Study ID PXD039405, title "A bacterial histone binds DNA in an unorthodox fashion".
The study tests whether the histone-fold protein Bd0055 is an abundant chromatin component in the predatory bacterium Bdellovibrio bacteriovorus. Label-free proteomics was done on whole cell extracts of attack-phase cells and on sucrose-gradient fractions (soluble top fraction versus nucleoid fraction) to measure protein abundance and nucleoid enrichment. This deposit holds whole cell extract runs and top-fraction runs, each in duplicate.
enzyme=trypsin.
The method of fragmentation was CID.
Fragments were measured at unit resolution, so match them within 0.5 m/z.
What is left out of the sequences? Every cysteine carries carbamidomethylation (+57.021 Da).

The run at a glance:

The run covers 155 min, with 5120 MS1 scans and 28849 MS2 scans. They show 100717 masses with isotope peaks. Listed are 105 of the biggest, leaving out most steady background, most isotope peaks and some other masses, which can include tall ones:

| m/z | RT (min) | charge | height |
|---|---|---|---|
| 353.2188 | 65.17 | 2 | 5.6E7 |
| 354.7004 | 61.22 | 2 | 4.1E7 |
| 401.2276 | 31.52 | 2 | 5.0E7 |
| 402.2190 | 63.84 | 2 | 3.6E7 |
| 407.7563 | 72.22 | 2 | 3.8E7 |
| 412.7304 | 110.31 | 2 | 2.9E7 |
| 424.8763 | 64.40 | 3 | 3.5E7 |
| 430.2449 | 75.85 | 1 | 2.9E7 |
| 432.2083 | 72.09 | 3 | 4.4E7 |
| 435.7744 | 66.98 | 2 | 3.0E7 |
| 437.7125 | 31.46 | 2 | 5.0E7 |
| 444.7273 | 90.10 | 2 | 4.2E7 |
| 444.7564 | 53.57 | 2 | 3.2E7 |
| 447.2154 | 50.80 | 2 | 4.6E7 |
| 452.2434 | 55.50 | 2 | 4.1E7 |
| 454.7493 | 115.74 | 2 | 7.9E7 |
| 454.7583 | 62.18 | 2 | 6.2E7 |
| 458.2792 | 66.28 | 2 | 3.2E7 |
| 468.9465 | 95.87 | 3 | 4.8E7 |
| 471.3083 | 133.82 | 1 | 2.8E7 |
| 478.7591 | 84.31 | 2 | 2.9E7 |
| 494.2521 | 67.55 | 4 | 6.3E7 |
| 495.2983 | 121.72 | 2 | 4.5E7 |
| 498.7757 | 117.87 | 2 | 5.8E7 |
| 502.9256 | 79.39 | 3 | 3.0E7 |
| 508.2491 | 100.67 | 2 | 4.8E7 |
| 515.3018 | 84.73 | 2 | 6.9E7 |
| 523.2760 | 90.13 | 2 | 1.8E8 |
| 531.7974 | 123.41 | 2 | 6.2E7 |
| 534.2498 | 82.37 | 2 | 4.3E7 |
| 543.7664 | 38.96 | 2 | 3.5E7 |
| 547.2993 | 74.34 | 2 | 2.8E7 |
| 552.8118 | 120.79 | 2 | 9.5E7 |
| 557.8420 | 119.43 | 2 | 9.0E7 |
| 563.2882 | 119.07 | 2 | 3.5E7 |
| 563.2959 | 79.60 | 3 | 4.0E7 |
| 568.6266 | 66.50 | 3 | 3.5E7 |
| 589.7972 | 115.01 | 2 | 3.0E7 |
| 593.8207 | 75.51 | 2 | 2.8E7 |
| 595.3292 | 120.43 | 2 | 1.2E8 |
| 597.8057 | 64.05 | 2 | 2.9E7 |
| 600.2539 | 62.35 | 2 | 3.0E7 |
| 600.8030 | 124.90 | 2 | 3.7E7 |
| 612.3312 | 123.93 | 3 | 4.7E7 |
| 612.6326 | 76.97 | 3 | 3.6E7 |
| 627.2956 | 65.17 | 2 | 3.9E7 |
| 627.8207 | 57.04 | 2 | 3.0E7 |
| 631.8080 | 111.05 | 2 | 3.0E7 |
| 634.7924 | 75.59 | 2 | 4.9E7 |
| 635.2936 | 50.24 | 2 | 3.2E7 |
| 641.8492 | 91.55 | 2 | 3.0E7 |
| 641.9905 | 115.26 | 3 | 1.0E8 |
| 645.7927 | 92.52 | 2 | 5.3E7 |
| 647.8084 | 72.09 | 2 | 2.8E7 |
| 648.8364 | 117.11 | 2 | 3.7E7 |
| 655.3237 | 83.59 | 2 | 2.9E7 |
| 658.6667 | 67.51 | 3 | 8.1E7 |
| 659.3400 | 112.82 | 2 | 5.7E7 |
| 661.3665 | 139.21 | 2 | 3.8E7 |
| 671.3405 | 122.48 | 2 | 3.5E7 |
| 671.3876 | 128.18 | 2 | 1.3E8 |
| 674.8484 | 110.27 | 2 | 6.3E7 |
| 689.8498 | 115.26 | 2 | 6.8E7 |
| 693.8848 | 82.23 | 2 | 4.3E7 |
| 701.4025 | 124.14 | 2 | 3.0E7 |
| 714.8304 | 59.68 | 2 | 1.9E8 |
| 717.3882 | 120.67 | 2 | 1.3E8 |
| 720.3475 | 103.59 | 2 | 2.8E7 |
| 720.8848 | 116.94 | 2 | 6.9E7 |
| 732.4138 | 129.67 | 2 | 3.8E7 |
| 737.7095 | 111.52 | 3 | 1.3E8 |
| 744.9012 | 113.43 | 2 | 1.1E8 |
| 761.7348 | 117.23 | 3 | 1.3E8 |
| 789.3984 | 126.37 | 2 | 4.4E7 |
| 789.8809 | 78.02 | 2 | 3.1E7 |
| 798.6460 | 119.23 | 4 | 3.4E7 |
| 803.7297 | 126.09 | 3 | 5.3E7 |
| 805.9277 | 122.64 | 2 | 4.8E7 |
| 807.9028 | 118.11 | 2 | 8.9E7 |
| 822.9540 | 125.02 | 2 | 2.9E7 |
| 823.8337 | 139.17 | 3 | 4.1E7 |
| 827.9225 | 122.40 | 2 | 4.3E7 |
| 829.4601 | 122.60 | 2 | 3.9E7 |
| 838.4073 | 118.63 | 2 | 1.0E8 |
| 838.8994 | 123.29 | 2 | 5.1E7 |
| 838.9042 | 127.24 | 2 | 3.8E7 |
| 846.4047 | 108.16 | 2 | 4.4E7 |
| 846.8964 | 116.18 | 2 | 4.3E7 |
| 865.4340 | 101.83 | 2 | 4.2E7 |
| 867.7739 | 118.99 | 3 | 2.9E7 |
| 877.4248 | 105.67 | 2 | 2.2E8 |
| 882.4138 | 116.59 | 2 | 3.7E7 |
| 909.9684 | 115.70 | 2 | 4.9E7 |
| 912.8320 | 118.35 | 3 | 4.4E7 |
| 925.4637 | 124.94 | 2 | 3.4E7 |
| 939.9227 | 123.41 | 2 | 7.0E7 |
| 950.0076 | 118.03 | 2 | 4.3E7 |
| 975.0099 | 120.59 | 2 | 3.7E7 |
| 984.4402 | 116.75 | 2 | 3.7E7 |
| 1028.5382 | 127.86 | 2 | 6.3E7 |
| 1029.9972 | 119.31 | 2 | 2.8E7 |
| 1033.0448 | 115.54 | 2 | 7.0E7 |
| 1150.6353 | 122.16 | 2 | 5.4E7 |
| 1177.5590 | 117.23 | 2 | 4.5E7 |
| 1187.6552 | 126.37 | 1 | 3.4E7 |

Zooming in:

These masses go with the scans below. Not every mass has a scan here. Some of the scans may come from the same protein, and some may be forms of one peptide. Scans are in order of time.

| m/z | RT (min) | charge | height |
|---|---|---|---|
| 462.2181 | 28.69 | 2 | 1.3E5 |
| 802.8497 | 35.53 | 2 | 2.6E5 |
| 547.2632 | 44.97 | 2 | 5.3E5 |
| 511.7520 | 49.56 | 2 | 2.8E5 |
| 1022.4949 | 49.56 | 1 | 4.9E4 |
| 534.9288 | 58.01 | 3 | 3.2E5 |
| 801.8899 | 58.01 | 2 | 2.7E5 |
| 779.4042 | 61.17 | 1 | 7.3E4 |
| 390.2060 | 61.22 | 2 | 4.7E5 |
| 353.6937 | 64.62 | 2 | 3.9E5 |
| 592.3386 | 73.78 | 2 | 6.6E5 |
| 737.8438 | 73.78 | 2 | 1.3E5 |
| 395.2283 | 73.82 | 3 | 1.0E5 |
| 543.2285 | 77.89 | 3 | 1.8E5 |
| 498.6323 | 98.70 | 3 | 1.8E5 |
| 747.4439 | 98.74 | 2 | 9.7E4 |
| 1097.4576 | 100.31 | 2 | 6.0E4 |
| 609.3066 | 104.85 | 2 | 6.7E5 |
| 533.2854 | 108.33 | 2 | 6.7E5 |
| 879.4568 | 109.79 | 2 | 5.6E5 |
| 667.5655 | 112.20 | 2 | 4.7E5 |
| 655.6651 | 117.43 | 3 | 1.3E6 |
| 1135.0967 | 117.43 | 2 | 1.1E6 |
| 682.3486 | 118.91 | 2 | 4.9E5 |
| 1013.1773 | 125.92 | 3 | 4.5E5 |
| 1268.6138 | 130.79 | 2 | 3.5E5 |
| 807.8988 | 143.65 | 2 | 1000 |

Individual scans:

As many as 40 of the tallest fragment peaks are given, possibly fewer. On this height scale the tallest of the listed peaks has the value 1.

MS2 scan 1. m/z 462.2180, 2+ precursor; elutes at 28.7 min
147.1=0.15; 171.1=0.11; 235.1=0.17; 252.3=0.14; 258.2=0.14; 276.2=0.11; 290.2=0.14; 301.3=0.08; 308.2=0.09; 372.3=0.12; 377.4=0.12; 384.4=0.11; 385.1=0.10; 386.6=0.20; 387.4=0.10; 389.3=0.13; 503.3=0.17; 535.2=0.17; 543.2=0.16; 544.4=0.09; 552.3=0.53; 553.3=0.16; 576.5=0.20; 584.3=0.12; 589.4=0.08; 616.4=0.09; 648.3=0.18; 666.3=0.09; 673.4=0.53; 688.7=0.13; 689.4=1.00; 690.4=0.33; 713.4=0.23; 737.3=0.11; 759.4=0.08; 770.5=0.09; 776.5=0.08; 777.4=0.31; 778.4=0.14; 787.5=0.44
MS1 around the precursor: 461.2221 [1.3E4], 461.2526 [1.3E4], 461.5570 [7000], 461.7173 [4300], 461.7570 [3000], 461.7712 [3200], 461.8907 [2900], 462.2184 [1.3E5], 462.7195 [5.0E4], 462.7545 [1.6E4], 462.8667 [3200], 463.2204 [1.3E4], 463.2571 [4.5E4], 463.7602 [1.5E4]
Fragment matches:
mz,ion
689.4,y5
552.3,y4
690.4,y5 13C
777.4,b6
648.3,b5
235.1,b2
535.2,b4
553.3,y4 13C
147.1,y1
778.4,b6 13C
258.2,y2-H2O
389.3,y3
372.3,b3 or y3-NH3
276.2,y2
759.4,b6-H2O
Top candidate: SM(ox)HYLEK, high

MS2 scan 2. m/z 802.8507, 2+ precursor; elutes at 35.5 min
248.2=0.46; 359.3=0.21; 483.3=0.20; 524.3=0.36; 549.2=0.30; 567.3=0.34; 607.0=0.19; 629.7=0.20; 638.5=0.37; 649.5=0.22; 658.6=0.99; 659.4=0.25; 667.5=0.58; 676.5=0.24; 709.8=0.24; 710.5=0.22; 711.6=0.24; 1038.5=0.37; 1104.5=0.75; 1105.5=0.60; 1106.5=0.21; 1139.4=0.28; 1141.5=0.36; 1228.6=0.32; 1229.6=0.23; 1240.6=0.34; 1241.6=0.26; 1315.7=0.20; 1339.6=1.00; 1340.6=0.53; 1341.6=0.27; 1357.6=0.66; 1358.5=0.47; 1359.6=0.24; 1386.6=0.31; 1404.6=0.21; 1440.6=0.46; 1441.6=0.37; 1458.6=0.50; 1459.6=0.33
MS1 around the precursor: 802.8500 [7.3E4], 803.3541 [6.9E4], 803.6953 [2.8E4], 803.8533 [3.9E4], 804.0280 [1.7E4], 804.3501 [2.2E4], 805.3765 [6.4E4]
Fragment matches: -
Top candidate: not identified

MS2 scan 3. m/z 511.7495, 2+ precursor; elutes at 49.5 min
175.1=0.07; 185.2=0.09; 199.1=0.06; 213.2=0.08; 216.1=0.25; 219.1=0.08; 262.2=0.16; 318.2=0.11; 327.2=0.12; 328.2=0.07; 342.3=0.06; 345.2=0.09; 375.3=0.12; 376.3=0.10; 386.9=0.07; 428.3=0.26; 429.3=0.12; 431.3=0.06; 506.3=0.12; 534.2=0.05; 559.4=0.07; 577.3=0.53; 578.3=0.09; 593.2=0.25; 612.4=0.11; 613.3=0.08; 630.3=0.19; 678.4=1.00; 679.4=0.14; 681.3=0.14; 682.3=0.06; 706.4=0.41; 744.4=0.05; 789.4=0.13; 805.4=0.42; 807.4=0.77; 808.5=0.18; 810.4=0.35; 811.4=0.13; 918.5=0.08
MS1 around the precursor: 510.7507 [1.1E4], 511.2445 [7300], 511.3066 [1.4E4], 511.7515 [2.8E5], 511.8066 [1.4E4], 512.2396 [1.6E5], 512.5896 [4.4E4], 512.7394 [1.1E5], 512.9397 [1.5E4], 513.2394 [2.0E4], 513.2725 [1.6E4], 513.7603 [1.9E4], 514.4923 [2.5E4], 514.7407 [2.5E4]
Fragment matches:
mz,ion
678.4,y6
807.4,y7
577.3,y5
216.1,b2
630.3,b6
808.5,y7 13C
262.2,y2
679.4,y6 13C
789.4,y7-H2O
327.2,b3-H2O
375.3,y3-H2O
506.3,y4
612.4,b6-H2O
345.2,b3
578.3,y5 13C
559.4,y5-H2O
175.1,y1
199.1,b2-NH3
744.4,b7-NH3
Top candidate: NTETAIMSR, high

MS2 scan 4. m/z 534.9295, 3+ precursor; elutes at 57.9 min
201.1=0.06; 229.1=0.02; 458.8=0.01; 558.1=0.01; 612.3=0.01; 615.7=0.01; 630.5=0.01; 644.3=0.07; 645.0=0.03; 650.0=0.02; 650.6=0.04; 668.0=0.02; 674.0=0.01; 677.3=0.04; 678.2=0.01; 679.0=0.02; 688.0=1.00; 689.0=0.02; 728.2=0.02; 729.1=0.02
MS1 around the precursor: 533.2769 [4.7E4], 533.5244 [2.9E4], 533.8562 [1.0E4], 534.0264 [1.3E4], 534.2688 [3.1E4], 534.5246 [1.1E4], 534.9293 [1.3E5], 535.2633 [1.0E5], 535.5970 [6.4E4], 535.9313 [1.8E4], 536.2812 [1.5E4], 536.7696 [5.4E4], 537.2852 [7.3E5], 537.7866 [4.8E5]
Fragment matches:
mz,ion
688.0,y12 2+
644.3,y11 2+
201.1,a2
650.6,b12 2+
Top candidate: DISGDQIDENVNRK, fairly high

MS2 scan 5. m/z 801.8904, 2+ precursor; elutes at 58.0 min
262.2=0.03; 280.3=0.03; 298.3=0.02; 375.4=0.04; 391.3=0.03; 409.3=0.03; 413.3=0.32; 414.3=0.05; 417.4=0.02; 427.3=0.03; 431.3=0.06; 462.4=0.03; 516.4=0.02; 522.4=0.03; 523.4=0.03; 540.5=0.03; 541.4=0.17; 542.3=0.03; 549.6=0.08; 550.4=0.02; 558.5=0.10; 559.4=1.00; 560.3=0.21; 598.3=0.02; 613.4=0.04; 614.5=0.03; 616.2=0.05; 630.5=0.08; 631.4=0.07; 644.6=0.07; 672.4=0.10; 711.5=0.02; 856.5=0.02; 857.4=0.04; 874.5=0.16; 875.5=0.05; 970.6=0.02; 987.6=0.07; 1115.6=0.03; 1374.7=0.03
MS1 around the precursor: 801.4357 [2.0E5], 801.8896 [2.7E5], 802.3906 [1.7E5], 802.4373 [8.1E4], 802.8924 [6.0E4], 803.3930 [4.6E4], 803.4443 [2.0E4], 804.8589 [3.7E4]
Fragment matches:
mz,ion
874.5,y7
558.5,y9 2+
549.6,y9-H2O 2+
630.5,y5
644.6,y11 2+
987.6,y8
875.5,y7 13C
857.4,y7-NH3
613.4,y5-NH3
1115.6,y9
1374.7,y12
598.3,b6-H2O
970.6,y8-NH3
417.4,y3
856.5,y7-H2O
711.5,b7-H2O
298.3,b3-H2O
516.4,y4
Top candidate: DISGDQIDENVNRK, high

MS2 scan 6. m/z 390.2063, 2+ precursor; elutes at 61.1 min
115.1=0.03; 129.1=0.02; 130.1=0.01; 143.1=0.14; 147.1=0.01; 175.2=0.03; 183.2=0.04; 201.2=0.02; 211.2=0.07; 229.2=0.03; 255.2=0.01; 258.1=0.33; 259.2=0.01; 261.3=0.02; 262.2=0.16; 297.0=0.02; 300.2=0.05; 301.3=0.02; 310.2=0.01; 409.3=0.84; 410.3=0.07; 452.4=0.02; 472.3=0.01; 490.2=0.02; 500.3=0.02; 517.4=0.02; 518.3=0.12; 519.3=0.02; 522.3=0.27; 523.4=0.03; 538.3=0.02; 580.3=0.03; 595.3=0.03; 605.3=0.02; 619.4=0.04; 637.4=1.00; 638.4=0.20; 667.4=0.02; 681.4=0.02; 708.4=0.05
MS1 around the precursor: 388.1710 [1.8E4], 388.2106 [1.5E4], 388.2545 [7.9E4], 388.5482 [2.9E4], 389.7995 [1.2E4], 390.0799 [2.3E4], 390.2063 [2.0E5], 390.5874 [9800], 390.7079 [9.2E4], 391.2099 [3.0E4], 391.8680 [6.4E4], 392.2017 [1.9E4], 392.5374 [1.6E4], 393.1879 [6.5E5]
Fragment matches:
mz,ion
637.4,y5
409.3,y3
258.1,b3
522.3,y4
638.4,y5 13C
262.2,y2
143.1,b2
518.3,b5
410.3,y3 13C
708.4,y6
619.4,y5-H2O
523.4,y4 13C
115.1,a2
175.2,y1
519.3,b5 13C
500.3,b5-H2O
Top candidate: AADLFSR, high

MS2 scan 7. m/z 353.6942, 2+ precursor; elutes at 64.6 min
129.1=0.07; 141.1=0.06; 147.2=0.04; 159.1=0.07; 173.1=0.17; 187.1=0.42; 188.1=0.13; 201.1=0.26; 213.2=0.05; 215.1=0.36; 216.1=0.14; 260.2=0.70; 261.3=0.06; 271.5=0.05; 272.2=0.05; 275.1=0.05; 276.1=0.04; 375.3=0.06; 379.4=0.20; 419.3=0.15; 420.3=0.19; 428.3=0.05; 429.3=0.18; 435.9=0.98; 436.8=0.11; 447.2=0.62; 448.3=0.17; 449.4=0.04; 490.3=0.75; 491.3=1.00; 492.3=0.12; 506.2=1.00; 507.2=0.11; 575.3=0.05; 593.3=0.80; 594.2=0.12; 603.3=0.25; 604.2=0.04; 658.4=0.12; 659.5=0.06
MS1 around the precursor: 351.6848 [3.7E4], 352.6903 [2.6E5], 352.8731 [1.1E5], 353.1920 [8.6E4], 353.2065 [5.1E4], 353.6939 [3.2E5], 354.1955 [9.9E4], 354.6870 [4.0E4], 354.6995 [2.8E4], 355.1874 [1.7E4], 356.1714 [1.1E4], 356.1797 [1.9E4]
Fragment matches: -
Top candidate: unidentified

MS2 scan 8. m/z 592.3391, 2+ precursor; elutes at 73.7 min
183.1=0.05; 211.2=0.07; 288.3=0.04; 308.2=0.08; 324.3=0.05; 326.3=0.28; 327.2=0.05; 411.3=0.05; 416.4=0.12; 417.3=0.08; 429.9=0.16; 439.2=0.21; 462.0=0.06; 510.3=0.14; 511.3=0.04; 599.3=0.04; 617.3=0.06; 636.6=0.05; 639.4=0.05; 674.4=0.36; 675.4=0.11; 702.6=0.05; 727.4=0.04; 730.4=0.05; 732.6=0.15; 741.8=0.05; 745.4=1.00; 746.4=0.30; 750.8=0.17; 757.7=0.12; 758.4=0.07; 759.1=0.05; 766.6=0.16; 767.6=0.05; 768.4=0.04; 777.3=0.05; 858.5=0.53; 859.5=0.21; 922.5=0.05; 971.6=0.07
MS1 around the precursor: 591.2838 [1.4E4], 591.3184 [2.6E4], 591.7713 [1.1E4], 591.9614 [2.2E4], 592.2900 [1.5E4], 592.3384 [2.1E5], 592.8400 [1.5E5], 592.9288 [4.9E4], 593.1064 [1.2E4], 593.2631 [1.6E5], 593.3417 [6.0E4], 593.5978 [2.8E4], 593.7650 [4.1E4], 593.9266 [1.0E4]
Fragment matches:
mz,ion
745.4,y6
858.5,y7
674.4,y5
746.4,y6 13C
326.3,b3
859.5,y7 13C
439.2,b4
429.9,y7 2+
510.3,b5
416.4,y3
675.4,y5 13C
308.2,b3-H2O
971.6,y8
639.4,b6
411.3,a4
511.3,b5 13C
768.4,b7
727.4,y6-H2O
Top candidate: DPLLAEEIRK, high

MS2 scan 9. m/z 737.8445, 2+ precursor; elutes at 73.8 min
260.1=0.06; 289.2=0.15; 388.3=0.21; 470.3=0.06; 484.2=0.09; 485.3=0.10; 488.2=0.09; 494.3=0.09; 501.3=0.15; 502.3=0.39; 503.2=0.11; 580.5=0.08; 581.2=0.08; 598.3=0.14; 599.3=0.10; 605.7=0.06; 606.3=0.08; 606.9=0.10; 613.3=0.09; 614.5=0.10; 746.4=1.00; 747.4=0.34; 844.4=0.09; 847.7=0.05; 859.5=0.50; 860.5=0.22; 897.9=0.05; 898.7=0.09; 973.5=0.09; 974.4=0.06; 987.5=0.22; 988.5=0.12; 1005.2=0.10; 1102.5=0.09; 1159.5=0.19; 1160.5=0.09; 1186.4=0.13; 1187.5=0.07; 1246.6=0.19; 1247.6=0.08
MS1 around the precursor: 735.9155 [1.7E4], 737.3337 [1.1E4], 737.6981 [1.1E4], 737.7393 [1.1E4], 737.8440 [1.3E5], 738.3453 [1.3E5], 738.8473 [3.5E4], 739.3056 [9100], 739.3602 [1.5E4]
Against scan 5, the neutral mass is about 128.09 Da lighter. Shifted by that mass: that scan's y3 to 289.2 (y2 here), y4 to 388.3 (y3 here), y5 to 502.3 (y4 here), y7 to 746.4 (y6 here), y8 to 859.5 (y7 here).
Fragment matches:
mz,ion
746.4,y6
859.5,y7
502.3,y4
747.4,y6 13C
987.5,y8
860.5,y7 13C
388.3,y3
1246.6,y11
1159.5,y10
289.2,y2
598.3,b6-H2O
1186.4,b11
988.5,y8 13C
503.2,y4 13C
485.3,y4-NH3 or y8-H2O 2+
494.3,y8 2+
973.5,b9
1160.5,y10 13C
613.3,y5-H2O
844.4,b8
488.2,b5
1102.5,y9
484.2,y4-H2O
1247.6,y11 13C
580.5,y10 2+
1187.5,b11 13C
974.4,b9 13C
470.3,b5-H2O
Top candidate: DISGDQIDENVNR, high

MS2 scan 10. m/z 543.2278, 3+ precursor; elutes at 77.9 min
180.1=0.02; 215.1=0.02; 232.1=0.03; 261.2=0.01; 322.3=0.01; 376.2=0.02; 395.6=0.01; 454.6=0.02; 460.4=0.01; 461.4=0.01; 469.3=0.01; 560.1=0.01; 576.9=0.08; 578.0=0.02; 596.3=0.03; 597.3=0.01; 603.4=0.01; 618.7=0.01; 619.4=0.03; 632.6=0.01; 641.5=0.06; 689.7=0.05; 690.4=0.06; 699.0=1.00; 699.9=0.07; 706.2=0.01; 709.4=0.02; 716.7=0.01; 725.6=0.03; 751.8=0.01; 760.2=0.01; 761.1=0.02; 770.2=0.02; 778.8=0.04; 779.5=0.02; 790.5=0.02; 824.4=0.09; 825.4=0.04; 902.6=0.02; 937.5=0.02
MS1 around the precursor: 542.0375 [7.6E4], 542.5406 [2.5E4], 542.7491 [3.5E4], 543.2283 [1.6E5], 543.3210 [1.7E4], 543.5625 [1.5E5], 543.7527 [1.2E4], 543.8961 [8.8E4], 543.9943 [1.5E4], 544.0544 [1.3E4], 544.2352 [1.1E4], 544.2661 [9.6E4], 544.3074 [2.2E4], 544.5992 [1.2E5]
Fragment matches:
mz,ion
699.0,b11 2+
689.7,b11-H2O 2+
232.1,y2
376.2,y6 2+
215.1,y2-NH3
Top candidate: NCDTSHYM(ox)ENKGR, medium

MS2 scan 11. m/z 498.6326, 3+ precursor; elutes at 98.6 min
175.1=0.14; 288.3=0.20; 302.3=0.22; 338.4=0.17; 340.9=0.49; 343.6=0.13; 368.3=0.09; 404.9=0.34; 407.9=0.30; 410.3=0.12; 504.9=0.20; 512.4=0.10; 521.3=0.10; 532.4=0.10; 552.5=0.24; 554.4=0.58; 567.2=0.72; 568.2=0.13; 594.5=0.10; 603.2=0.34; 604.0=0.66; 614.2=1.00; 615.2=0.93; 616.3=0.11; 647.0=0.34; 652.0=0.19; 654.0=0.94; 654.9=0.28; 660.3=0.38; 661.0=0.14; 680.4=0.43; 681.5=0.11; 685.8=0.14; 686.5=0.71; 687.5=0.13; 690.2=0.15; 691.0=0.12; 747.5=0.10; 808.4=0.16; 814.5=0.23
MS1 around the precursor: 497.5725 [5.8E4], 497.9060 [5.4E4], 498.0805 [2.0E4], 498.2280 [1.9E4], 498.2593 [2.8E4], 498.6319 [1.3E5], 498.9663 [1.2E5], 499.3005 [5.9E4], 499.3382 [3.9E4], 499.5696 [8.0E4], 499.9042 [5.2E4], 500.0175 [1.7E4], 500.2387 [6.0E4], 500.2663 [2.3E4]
Fragment matches:
mz,ion
567.2,b5
686.5,y6
604.0,b11 2+
554.4,b10 2+
340.9,b6 2+
680.4,b6
660.3,b12 2+
404.9,b7 2+
407.9,y7 2+
814.5,y7
288.3,y2
504.9,b9 2+
808.4,b7
175.1,y1
568.2,b5 13C
343.6,y6 2+
687.5,y6 13C
681.5,b6 13C
Top candidate: RLPEALQAEVVLR, high

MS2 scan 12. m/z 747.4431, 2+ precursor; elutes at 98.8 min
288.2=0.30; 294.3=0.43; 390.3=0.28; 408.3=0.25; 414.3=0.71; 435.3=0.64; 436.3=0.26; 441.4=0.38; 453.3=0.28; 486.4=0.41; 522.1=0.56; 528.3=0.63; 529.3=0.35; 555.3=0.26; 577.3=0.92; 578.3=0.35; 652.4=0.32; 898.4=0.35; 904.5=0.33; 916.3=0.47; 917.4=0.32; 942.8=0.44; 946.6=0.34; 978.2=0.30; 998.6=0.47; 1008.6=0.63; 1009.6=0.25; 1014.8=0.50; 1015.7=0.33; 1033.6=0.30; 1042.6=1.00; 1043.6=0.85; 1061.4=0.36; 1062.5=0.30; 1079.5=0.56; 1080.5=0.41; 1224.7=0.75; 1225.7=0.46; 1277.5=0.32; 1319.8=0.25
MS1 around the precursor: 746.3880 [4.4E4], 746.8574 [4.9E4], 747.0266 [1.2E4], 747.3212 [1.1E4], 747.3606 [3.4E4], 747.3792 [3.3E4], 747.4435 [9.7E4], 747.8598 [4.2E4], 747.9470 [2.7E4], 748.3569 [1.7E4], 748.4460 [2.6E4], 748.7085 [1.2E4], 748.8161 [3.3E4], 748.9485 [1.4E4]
Fragment matches:
mz,ion
1224.7,y11
1008.6,b9
998.6,y9
1225.7,y11 13C
486.4,y4
288.2,y2
555.3,y10-H2O 2+
1319.8,b12
1009.6,b9 13C
Top candidate: RLPEALQAEVVLR, fairly high

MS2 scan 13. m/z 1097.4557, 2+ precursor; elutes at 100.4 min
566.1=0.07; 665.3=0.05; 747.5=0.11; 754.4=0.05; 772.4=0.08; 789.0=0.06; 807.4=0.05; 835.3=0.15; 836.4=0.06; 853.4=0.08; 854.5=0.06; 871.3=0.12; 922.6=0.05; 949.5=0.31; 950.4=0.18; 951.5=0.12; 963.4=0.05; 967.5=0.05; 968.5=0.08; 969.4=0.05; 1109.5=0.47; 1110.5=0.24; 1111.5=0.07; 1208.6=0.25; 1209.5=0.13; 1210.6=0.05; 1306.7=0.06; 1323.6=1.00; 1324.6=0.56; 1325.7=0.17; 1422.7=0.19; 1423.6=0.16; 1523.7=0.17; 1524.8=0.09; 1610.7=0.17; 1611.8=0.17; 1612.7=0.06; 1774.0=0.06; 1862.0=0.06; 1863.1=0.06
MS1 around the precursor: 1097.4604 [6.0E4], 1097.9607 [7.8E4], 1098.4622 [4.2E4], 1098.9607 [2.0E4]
Fragment matches:
mz,ion
1323.6,y11
1324.6,y11 13C
1109.5,y9
949.5,y8
1208.6,y10
1110.5,y9 13C
1422.7,y12
950.4,y8 13C
1523.7,y13
1611.8,y14 13C
1610.7,y14
1423.6,y12 13C
1209.5,y10 13C
871.3,b8
747.5,y6
1524.8,y13 13C
853.4,b8-H2O
772.4,b7
968.5,b9-H2O
566.1,b5-H2O
1774.0,y15
754.4,b7-H2O
Top candidate: GM(ox)TDYSTVDVCSDNSNVWK, high

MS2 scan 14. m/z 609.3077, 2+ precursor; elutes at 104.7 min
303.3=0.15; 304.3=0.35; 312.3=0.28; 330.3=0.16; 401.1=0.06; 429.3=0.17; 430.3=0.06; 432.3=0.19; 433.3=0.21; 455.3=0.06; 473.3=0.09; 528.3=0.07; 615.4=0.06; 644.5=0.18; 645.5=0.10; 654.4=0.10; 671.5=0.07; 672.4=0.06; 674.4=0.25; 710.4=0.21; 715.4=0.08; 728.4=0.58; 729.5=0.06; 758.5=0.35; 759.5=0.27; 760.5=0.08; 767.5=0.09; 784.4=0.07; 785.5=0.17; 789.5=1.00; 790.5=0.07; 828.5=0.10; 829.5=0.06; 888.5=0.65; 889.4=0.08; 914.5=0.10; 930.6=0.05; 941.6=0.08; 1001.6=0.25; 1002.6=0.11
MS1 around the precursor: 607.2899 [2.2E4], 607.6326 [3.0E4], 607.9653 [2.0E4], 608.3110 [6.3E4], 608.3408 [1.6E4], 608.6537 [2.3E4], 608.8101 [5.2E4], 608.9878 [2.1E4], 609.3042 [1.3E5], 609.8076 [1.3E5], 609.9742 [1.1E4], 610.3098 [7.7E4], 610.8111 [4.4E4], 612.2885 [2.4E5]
Fragment matches:
mz,ion
789.5,y7
888.5,y8
728.4,b7
304.3,y2
312.3,b3-H2O
1001.6,y9
674.4,y6
710.4,b7-H2O
433.3,y3
785.5,b8
429.3,b4
330.3,b3
1002.6,y9 13C
914.5,b9
767.5,b8-H2O
473.3,y4-NH3
889.4,y8 13C
790.5,y7 13C
430.3,b4 13C
615.4,b6
729.5,b7 13C
Top candidate: DTIVDALGEER, high

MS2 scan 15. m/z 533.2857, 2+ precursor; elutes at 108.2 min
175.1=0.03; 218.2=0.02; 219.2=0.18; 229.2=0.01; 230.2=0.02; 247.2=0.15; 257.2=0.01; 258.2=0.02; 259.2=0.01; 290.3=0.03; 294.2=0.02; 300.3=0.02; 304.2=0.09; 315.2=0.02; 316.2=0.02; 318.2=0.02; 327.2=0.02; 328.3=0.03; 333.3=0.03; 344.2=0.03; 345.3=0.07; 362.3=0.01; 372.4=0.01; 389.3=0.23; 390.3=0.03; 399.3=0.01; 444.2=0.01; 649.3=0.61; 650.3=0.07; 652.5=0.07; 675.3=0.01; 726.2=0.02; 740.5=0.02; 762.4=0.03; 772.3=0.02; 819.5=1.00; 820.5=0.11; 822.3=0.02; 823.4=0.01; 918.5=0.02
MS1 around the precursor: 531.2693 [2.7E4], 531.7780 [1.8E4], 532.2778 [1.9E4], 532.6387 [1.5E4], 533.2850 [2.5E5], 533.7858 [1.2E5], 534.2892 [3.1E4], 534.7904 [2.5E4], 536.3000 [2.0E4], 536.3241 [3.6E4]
Fragment matches:
mz,ion
819.5,y7
649.3,y5
389.3,a4
219.2,a2
247.2,b2
820.5,y7 13C
304.2,b3
650.3,y5 13C
762.4,y6
918.5,y8
316.2,y5-H2O 2+
294.2,y2
229.2,b2-H2O
Top candidate: FVGLPEEFK, high

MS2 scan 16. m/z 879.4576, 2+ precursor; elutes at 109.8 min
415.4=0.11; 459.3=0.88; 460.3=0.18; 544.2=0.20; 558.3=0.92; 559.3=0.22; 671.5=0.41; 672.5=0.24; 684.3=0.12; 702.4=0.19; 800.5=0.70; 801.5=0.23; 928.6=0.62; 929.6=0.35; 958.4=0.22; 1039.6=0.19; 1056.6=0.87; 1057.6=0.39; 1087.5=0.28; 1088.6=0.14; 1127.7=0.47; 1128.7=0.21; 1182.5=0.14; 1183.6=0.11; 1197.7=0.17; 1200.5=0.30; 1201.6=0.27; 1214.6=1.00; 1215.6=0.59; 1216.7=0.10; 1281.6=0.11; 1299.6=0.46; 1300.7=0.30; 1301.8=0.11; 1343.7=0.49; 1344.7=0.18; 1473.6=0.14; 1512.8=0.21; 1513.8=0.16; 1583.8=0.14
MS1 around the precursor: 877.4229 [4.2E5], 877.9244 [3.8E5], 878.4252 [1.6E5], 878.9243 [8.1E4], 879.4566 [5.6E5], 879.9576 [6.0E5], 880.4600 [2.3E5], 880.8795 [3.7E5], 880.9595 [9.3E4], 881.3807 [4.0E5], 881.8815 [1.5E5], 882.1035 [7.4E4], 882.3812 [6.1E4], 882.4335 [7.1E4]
Fragment matches:
mz,ion
1214.6,y11
558.3,y5
459.3,y4
1056.6,y9
800.5,y7
928.6,y8
1215.6,y11 13C
1343.7,y12
1127.7,y10
1299.6,b12
671.5,y6
1057.6,y9 13C
929.6,y8 13C
1200.5,b11
1300.7,b12 13C
1087.5,b10
1201.6,b11 13C
801.5,y7 13C
559.3,y5 13C
958.4,b9
1128.7,y10 13C
1512.8,b14
544.2,b5
1039.6,y9-NH3
702.4,b7
460.3,y4 13C
1344.7,y12 13C
1513.8,b14 13C
1088.6,b10 13C
1583.8,b15
1182.5,b11-H2O
684.3,b7-H2O
415.4,b4
1281.6,b12-H2O
Top candidate: LSDVESAQQEIVNVAR, high

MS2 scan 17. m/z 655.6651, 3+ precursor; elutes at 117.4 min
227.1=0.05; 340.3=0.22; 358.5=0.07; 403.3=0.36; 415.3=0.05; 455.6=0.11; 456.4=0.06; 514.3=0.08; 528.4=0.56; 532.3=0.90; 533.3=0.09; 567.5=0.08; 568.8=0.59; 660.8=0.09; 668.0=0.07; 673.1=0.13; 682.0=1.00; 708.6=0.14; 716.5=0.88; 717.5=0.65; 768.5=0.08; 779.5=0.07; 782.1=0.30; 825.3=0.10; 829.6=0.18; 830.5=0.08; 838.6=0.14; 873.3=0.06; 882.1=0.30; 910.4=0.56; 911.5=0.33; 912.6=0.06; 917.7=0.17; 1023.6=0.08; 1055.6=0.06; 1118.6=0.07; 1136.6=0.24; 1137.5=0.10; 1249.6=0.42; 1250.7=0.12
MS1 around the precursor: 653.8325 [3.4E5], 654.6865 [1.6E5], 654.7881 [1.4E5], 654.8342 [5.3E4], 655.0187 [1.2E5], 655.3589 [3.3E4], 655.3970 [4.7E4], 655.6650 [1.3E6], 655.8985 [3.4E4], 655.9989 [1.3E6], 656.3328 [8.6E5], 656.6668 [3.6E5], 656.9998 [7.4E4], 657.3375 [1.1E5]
Fragment matches:
mz,ion
682.0,b12 2+
532.3,y4
716.5,y6
568.8,b10 2+
528.4,y9 2+
910.4,b8
1249.6,b11
403.3,y3
911.5,b8 13C
782.1,b14 2+
882.1,y15 2+
1136.6,b10
829.6,y7
917.7,y16 2+
708.6,b13-H2O 2+
838.6,b15 2+
673.1,b12-H2O 2+
1250.7,b11 13C
455.6,b8 2+
825.3,y14 2+
1137.5,b10 13C
533.3,y4 13C
830.5,y7 13C
768.5,y13 2+
514.3,y4-H2O
1118.6,b10-H2O
1055.6,y9
415.3,y7 2+
Top candidate: MANLEHVDPELIAEIDR, high

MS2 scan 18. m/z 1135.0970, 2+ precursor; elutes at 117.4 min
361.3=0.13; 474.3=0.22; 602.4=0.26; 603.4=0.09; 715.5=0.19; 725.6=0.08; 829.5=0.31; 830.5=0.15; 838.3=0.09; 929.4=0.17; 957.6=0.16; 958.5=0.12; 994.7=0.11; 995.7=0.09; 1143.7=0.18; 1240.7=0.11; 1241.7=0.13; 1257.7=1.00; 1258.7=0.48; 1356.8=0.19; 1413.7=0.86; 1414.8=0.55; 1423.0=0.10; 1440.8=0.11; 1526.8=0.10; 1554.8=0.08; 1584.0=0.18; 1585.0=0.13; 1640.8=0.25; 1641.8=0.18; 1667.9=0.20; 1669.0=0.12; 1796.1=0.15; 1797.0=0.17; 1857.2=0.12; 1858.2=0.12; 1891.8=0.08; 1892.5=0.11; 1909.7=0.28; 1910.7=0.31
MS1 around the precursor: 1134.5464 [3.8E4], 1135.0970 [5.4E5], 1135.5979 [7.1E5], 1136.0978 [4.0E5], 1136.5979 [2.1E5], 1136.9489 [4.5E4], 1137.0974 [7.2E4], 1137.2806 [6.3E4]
Fragment matches:
mz,ion
1257.7,y11
1413.7,y13
1414.8,y13 13C
1258.7,y11 13C
829.5,y7
602.4,y5
1640.8,y16
474.3,y4
1667.9,b17
1356.8,y12
715.5,y6
1584.0,y15
1641.8,y16 13C
1143.7,y10
1797.0,b18 13C
929.4,y18 2+
957.6,y8
1796.1,b18
830.5,y7 13C
1241.7,b13
1585.0,y15 13C
361.3,y3
1669.0,b17 13C
958.5,y8 13C
994.7,b11-H2O
1240.7,y11-NH3
1440.8,b15
1526.8,y14
603.4,y5 13C
725.6,b8-H2O
1554.8,b16
Top candidate: VISISEGGLGVNDAQNLQIGER, high

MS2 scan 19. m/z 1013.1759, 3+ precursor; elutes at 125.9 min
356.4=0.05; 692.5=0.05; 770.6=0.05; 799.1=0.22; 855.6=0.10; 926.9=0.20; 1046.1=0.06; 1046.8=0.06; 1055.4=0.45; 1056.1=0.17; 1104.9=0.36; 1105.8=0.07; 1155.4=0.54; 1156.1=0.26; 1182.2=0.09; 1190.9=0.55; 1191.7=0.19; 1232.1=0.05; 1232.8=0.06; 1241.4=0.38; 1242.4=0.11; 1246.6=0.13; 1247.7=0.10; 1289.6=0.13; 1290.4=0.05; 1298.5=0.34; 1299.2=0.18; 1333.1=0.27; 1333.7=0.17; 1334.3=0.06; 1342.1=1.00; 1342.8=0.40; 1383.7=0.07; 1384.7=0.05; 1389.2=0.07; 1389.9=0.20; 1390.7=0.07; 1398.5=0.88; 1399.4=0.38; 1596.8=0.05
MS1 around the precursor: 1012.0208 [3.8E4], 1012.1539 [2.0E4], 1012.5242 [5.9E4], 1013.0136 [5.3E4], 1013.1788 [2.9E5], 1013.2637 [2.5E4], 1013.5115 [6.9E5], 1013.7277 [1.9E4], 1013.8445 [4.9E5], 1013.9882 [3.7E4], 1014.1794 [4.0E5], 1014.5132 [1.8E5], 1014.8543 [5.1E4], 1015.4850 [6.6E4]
Fragment matches:
mz,ion
1342.1,y26 2+
1398.5,y27 2+
1190.9,y23 2+
1155.4,y22 2+
1055.4,y20 2+
1241.4,y24 2+
1104.9,y21 2+
1298.5,y25 2+
1333.1,y26-H2O 2+ or y26-NH3 2+
799.1,y15 2+
926.9,y18 2+ or y27-H2O 3+
1289.6,y25-H2O 2+ or y25-NH3 2+
1246.6,y11
1247.7,y11 13C
855.6,y16 2+
1383.7,y12
1046.1,y20-H2O 2+
1596.8,y15
1384.7,y12 13C
692.5,y12 2+
356.4,b3
1232.1,y24-H2O 2+
Top candidate: NQLSNTATVEQAALGGVHPVAEMLNVMDK, high

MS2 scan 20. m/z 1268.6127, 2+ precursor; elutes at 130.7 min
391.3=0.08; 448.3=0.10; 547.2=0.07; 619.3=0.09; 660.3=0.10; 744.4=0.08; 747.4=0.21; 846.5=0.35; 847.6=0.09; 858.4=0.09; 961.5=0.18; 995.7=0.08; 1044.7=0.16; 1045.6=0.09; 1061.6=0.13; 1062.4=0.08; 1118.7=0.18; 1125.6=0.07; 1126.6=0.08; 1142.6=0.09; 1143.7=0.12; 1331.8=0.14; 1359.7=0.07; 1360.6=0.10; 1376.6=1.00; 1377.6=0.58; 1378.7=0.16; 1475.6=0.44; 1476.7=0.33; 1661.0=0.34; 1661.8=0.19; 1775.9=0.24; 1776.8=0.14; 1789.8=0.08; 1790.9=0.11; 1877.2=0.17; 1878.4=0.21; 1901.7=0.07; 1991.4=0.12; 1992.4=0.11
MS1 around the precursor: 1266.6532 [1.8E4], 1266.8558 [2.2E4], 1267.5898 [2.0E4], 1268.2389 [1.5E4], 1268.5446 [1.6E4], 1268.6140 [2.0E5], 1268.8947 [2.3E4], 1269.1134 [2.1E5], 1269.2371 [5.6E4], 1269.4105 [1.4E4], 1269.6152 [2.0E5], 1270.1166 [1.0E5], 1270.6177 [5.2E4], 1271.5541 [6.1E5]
Fragment matches:
mz,ion
1376.6,y12
1377.6,y12 13C
1475.6,y13
846.5,y7
1661.0,y15
1476.7,y13 13C
1775.9,y16
747.4,y6
1661.8,y15 13C
961.5,y8
1118.7,y20 2+
1044.7,b9-NH3
1776.8,y16 13C
1331.8,b12
1061.6,b9
1143.7,b10-NH3
448.3,b3
660.3,b5
858.4,b7-H2O
1045.6,b9-NH3 13C
1142.6,b10-H2O
847.6,y7 13C
619.3,y5
744.4,b6-NH3
995.7,y18 2+
391.3,y3
1789.8,b16
1359.7,y12-NH3
547.2,b4
Top candidate: NWFVLTDGQVNGPFDVQEVESR, high

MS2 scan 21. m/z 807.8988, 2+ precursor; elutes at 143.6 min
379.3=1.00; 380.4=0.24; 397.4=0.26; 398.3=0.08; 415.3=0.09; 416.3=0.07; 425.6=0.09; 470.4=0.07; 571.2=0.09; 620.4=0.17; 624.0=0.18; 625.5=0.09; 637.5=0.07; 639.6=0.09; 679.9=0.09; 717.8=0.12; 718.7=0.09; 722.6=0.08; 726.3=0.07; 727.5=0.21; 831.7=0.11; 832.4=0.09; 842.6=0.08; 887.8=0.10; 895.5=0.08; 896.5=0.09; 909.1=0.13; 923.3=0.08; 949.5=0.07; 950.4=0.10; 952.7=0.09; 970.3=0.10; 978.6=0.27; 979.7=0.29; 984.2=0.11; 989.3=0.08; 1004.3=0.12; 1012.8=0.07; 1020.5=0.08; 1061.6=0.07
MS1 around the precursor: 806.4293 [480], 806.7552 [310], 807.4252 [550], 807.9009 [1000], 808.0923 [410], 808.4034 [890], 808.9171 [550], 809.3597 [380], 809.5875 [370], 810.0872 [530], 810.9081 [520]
Fragment matches: -
Top candidate: unassigned

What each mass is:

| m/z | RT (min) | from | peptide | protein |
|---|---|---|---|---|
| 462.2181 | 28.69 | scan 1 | SM(ox)HYLEK | Tetratricopeptide repeat protein (Q6MPL8) |
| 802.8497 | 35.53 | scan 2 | unknown | - |
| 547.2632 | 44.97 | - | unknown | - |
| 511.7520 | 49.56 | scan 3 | NTETAIMSR | Flagellar motor switch protein FliG (A0A1Z3N547) |
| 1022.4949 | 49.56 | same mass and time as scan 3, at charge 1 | NTETAIMSR | Flagellar motor switch protein FliG (A0A1Z3N547) |
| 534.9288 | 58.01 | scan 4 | DISGDQIDENVNRK | Tetratricopeptide repeat protein (Q6MPL8) |
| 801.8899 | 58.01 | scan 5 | DISGDQIDENVNRK | Tetratricopeptide repeat protein (Q6MPL8) |
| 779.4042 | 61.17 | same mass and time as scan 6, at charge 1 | AADLFSR | Tetratricopeptide repeat protein (Q6MPL8) |
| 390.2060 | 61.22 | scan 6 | AADLFSR | Tetratricopeptide repeat protein (Q6MPL8) |
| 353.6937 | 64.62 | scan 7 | unknown | - |
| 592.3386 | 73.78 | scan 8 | DPLLAEEIRK | Flagellar motor switch protein FliG (A0A1Z3N547) |
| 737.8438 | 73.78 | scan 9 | DISGDQIDENVNR | Tetratricopeptide repeat protein (Q6MPL8) |
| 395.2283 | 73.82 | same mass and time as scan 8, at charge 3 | DPLLAEEIRK | Flagellar motor switch protein FliG (A0A1Z3N547) |
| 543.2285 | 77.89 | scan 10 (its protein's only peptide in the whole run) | NCDTSHYM(ox)ENKGR (uncertain) | dadA, if the peptide is right (rests on one peptide) |
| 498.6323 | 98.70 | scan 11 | RLPEALQAEVVLR | Flagellar motor switch protein FliG (A0A1Z3N547) |
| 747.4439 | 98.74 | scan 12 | RLPEALQAEVVLR | Flagellar motor switch protein FliG (A0A1Z3N547) |
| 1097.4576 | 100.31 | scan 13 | GM(ox)TDYSTVDVCSDNSNVWK | PilZ domain-containing protein (Q6MLL2) |
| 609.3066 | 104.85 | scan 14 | DTIVDALGEER | Flagellar motor switch protein FliG (A0A1Z3N547) |
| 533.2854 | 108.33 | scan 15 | FVGLPEEFK | PilZ domain-containing protein (Q6MLL2) |
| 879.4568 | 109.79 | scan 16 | LSDVESAQQEIVNVAR | Flagellar motor switch protein FliG (A0A1Z3N547) |
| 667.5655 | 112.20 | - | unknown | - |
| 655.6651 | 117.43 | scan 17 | MANLEHVDPELIAEIDR | Flagellar motor switch protein FliG (A0A1Z3N547) |
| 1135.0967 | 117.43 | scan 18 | VISISEGGLGVNDAQNLQIGER | PilZ domain-containing protein (Q6MLL2) |
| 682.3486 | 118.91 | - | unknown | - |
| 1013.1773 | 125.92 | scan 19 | NQLSNTATVEQAALGGVHPVAEMLNVMDK | Flagellar motor switch protein FliG (A0A1Z3N547) |
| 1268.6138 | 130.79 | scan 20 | NWFVLTDGQVNGPFDVQEVESR | PilZ domain-containing protein (Q6MLL2) |
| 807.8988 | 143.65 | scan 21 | unknown | - |

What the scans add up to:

- Scans 1, 4, 5, 6 and 9: 4 peptides of Tetratricopeptide repeat protein (Bd0831, Q6MPL8). These scans cover residues 179-185, 394-400 and 483-496 of its 529 residues.
- Scans 3, 8, 11, 12, 14, 16, 17 and 19: 7 peptides of Flagellar motor switch protein FliG (B9G79_02455, A0A1Z3N547). These scans cover residues 89-99, 158-187, 191-228, 233-242 and 309-324 of its 344 residues.
- Scans 13, 15, 18 and 20: 4 peptides of PilZ domain-containing protein (Bd1996, Q6MLL2). These scans cover residues 5-26, 93-111, 152-173 and 206-214 of its 227 residues.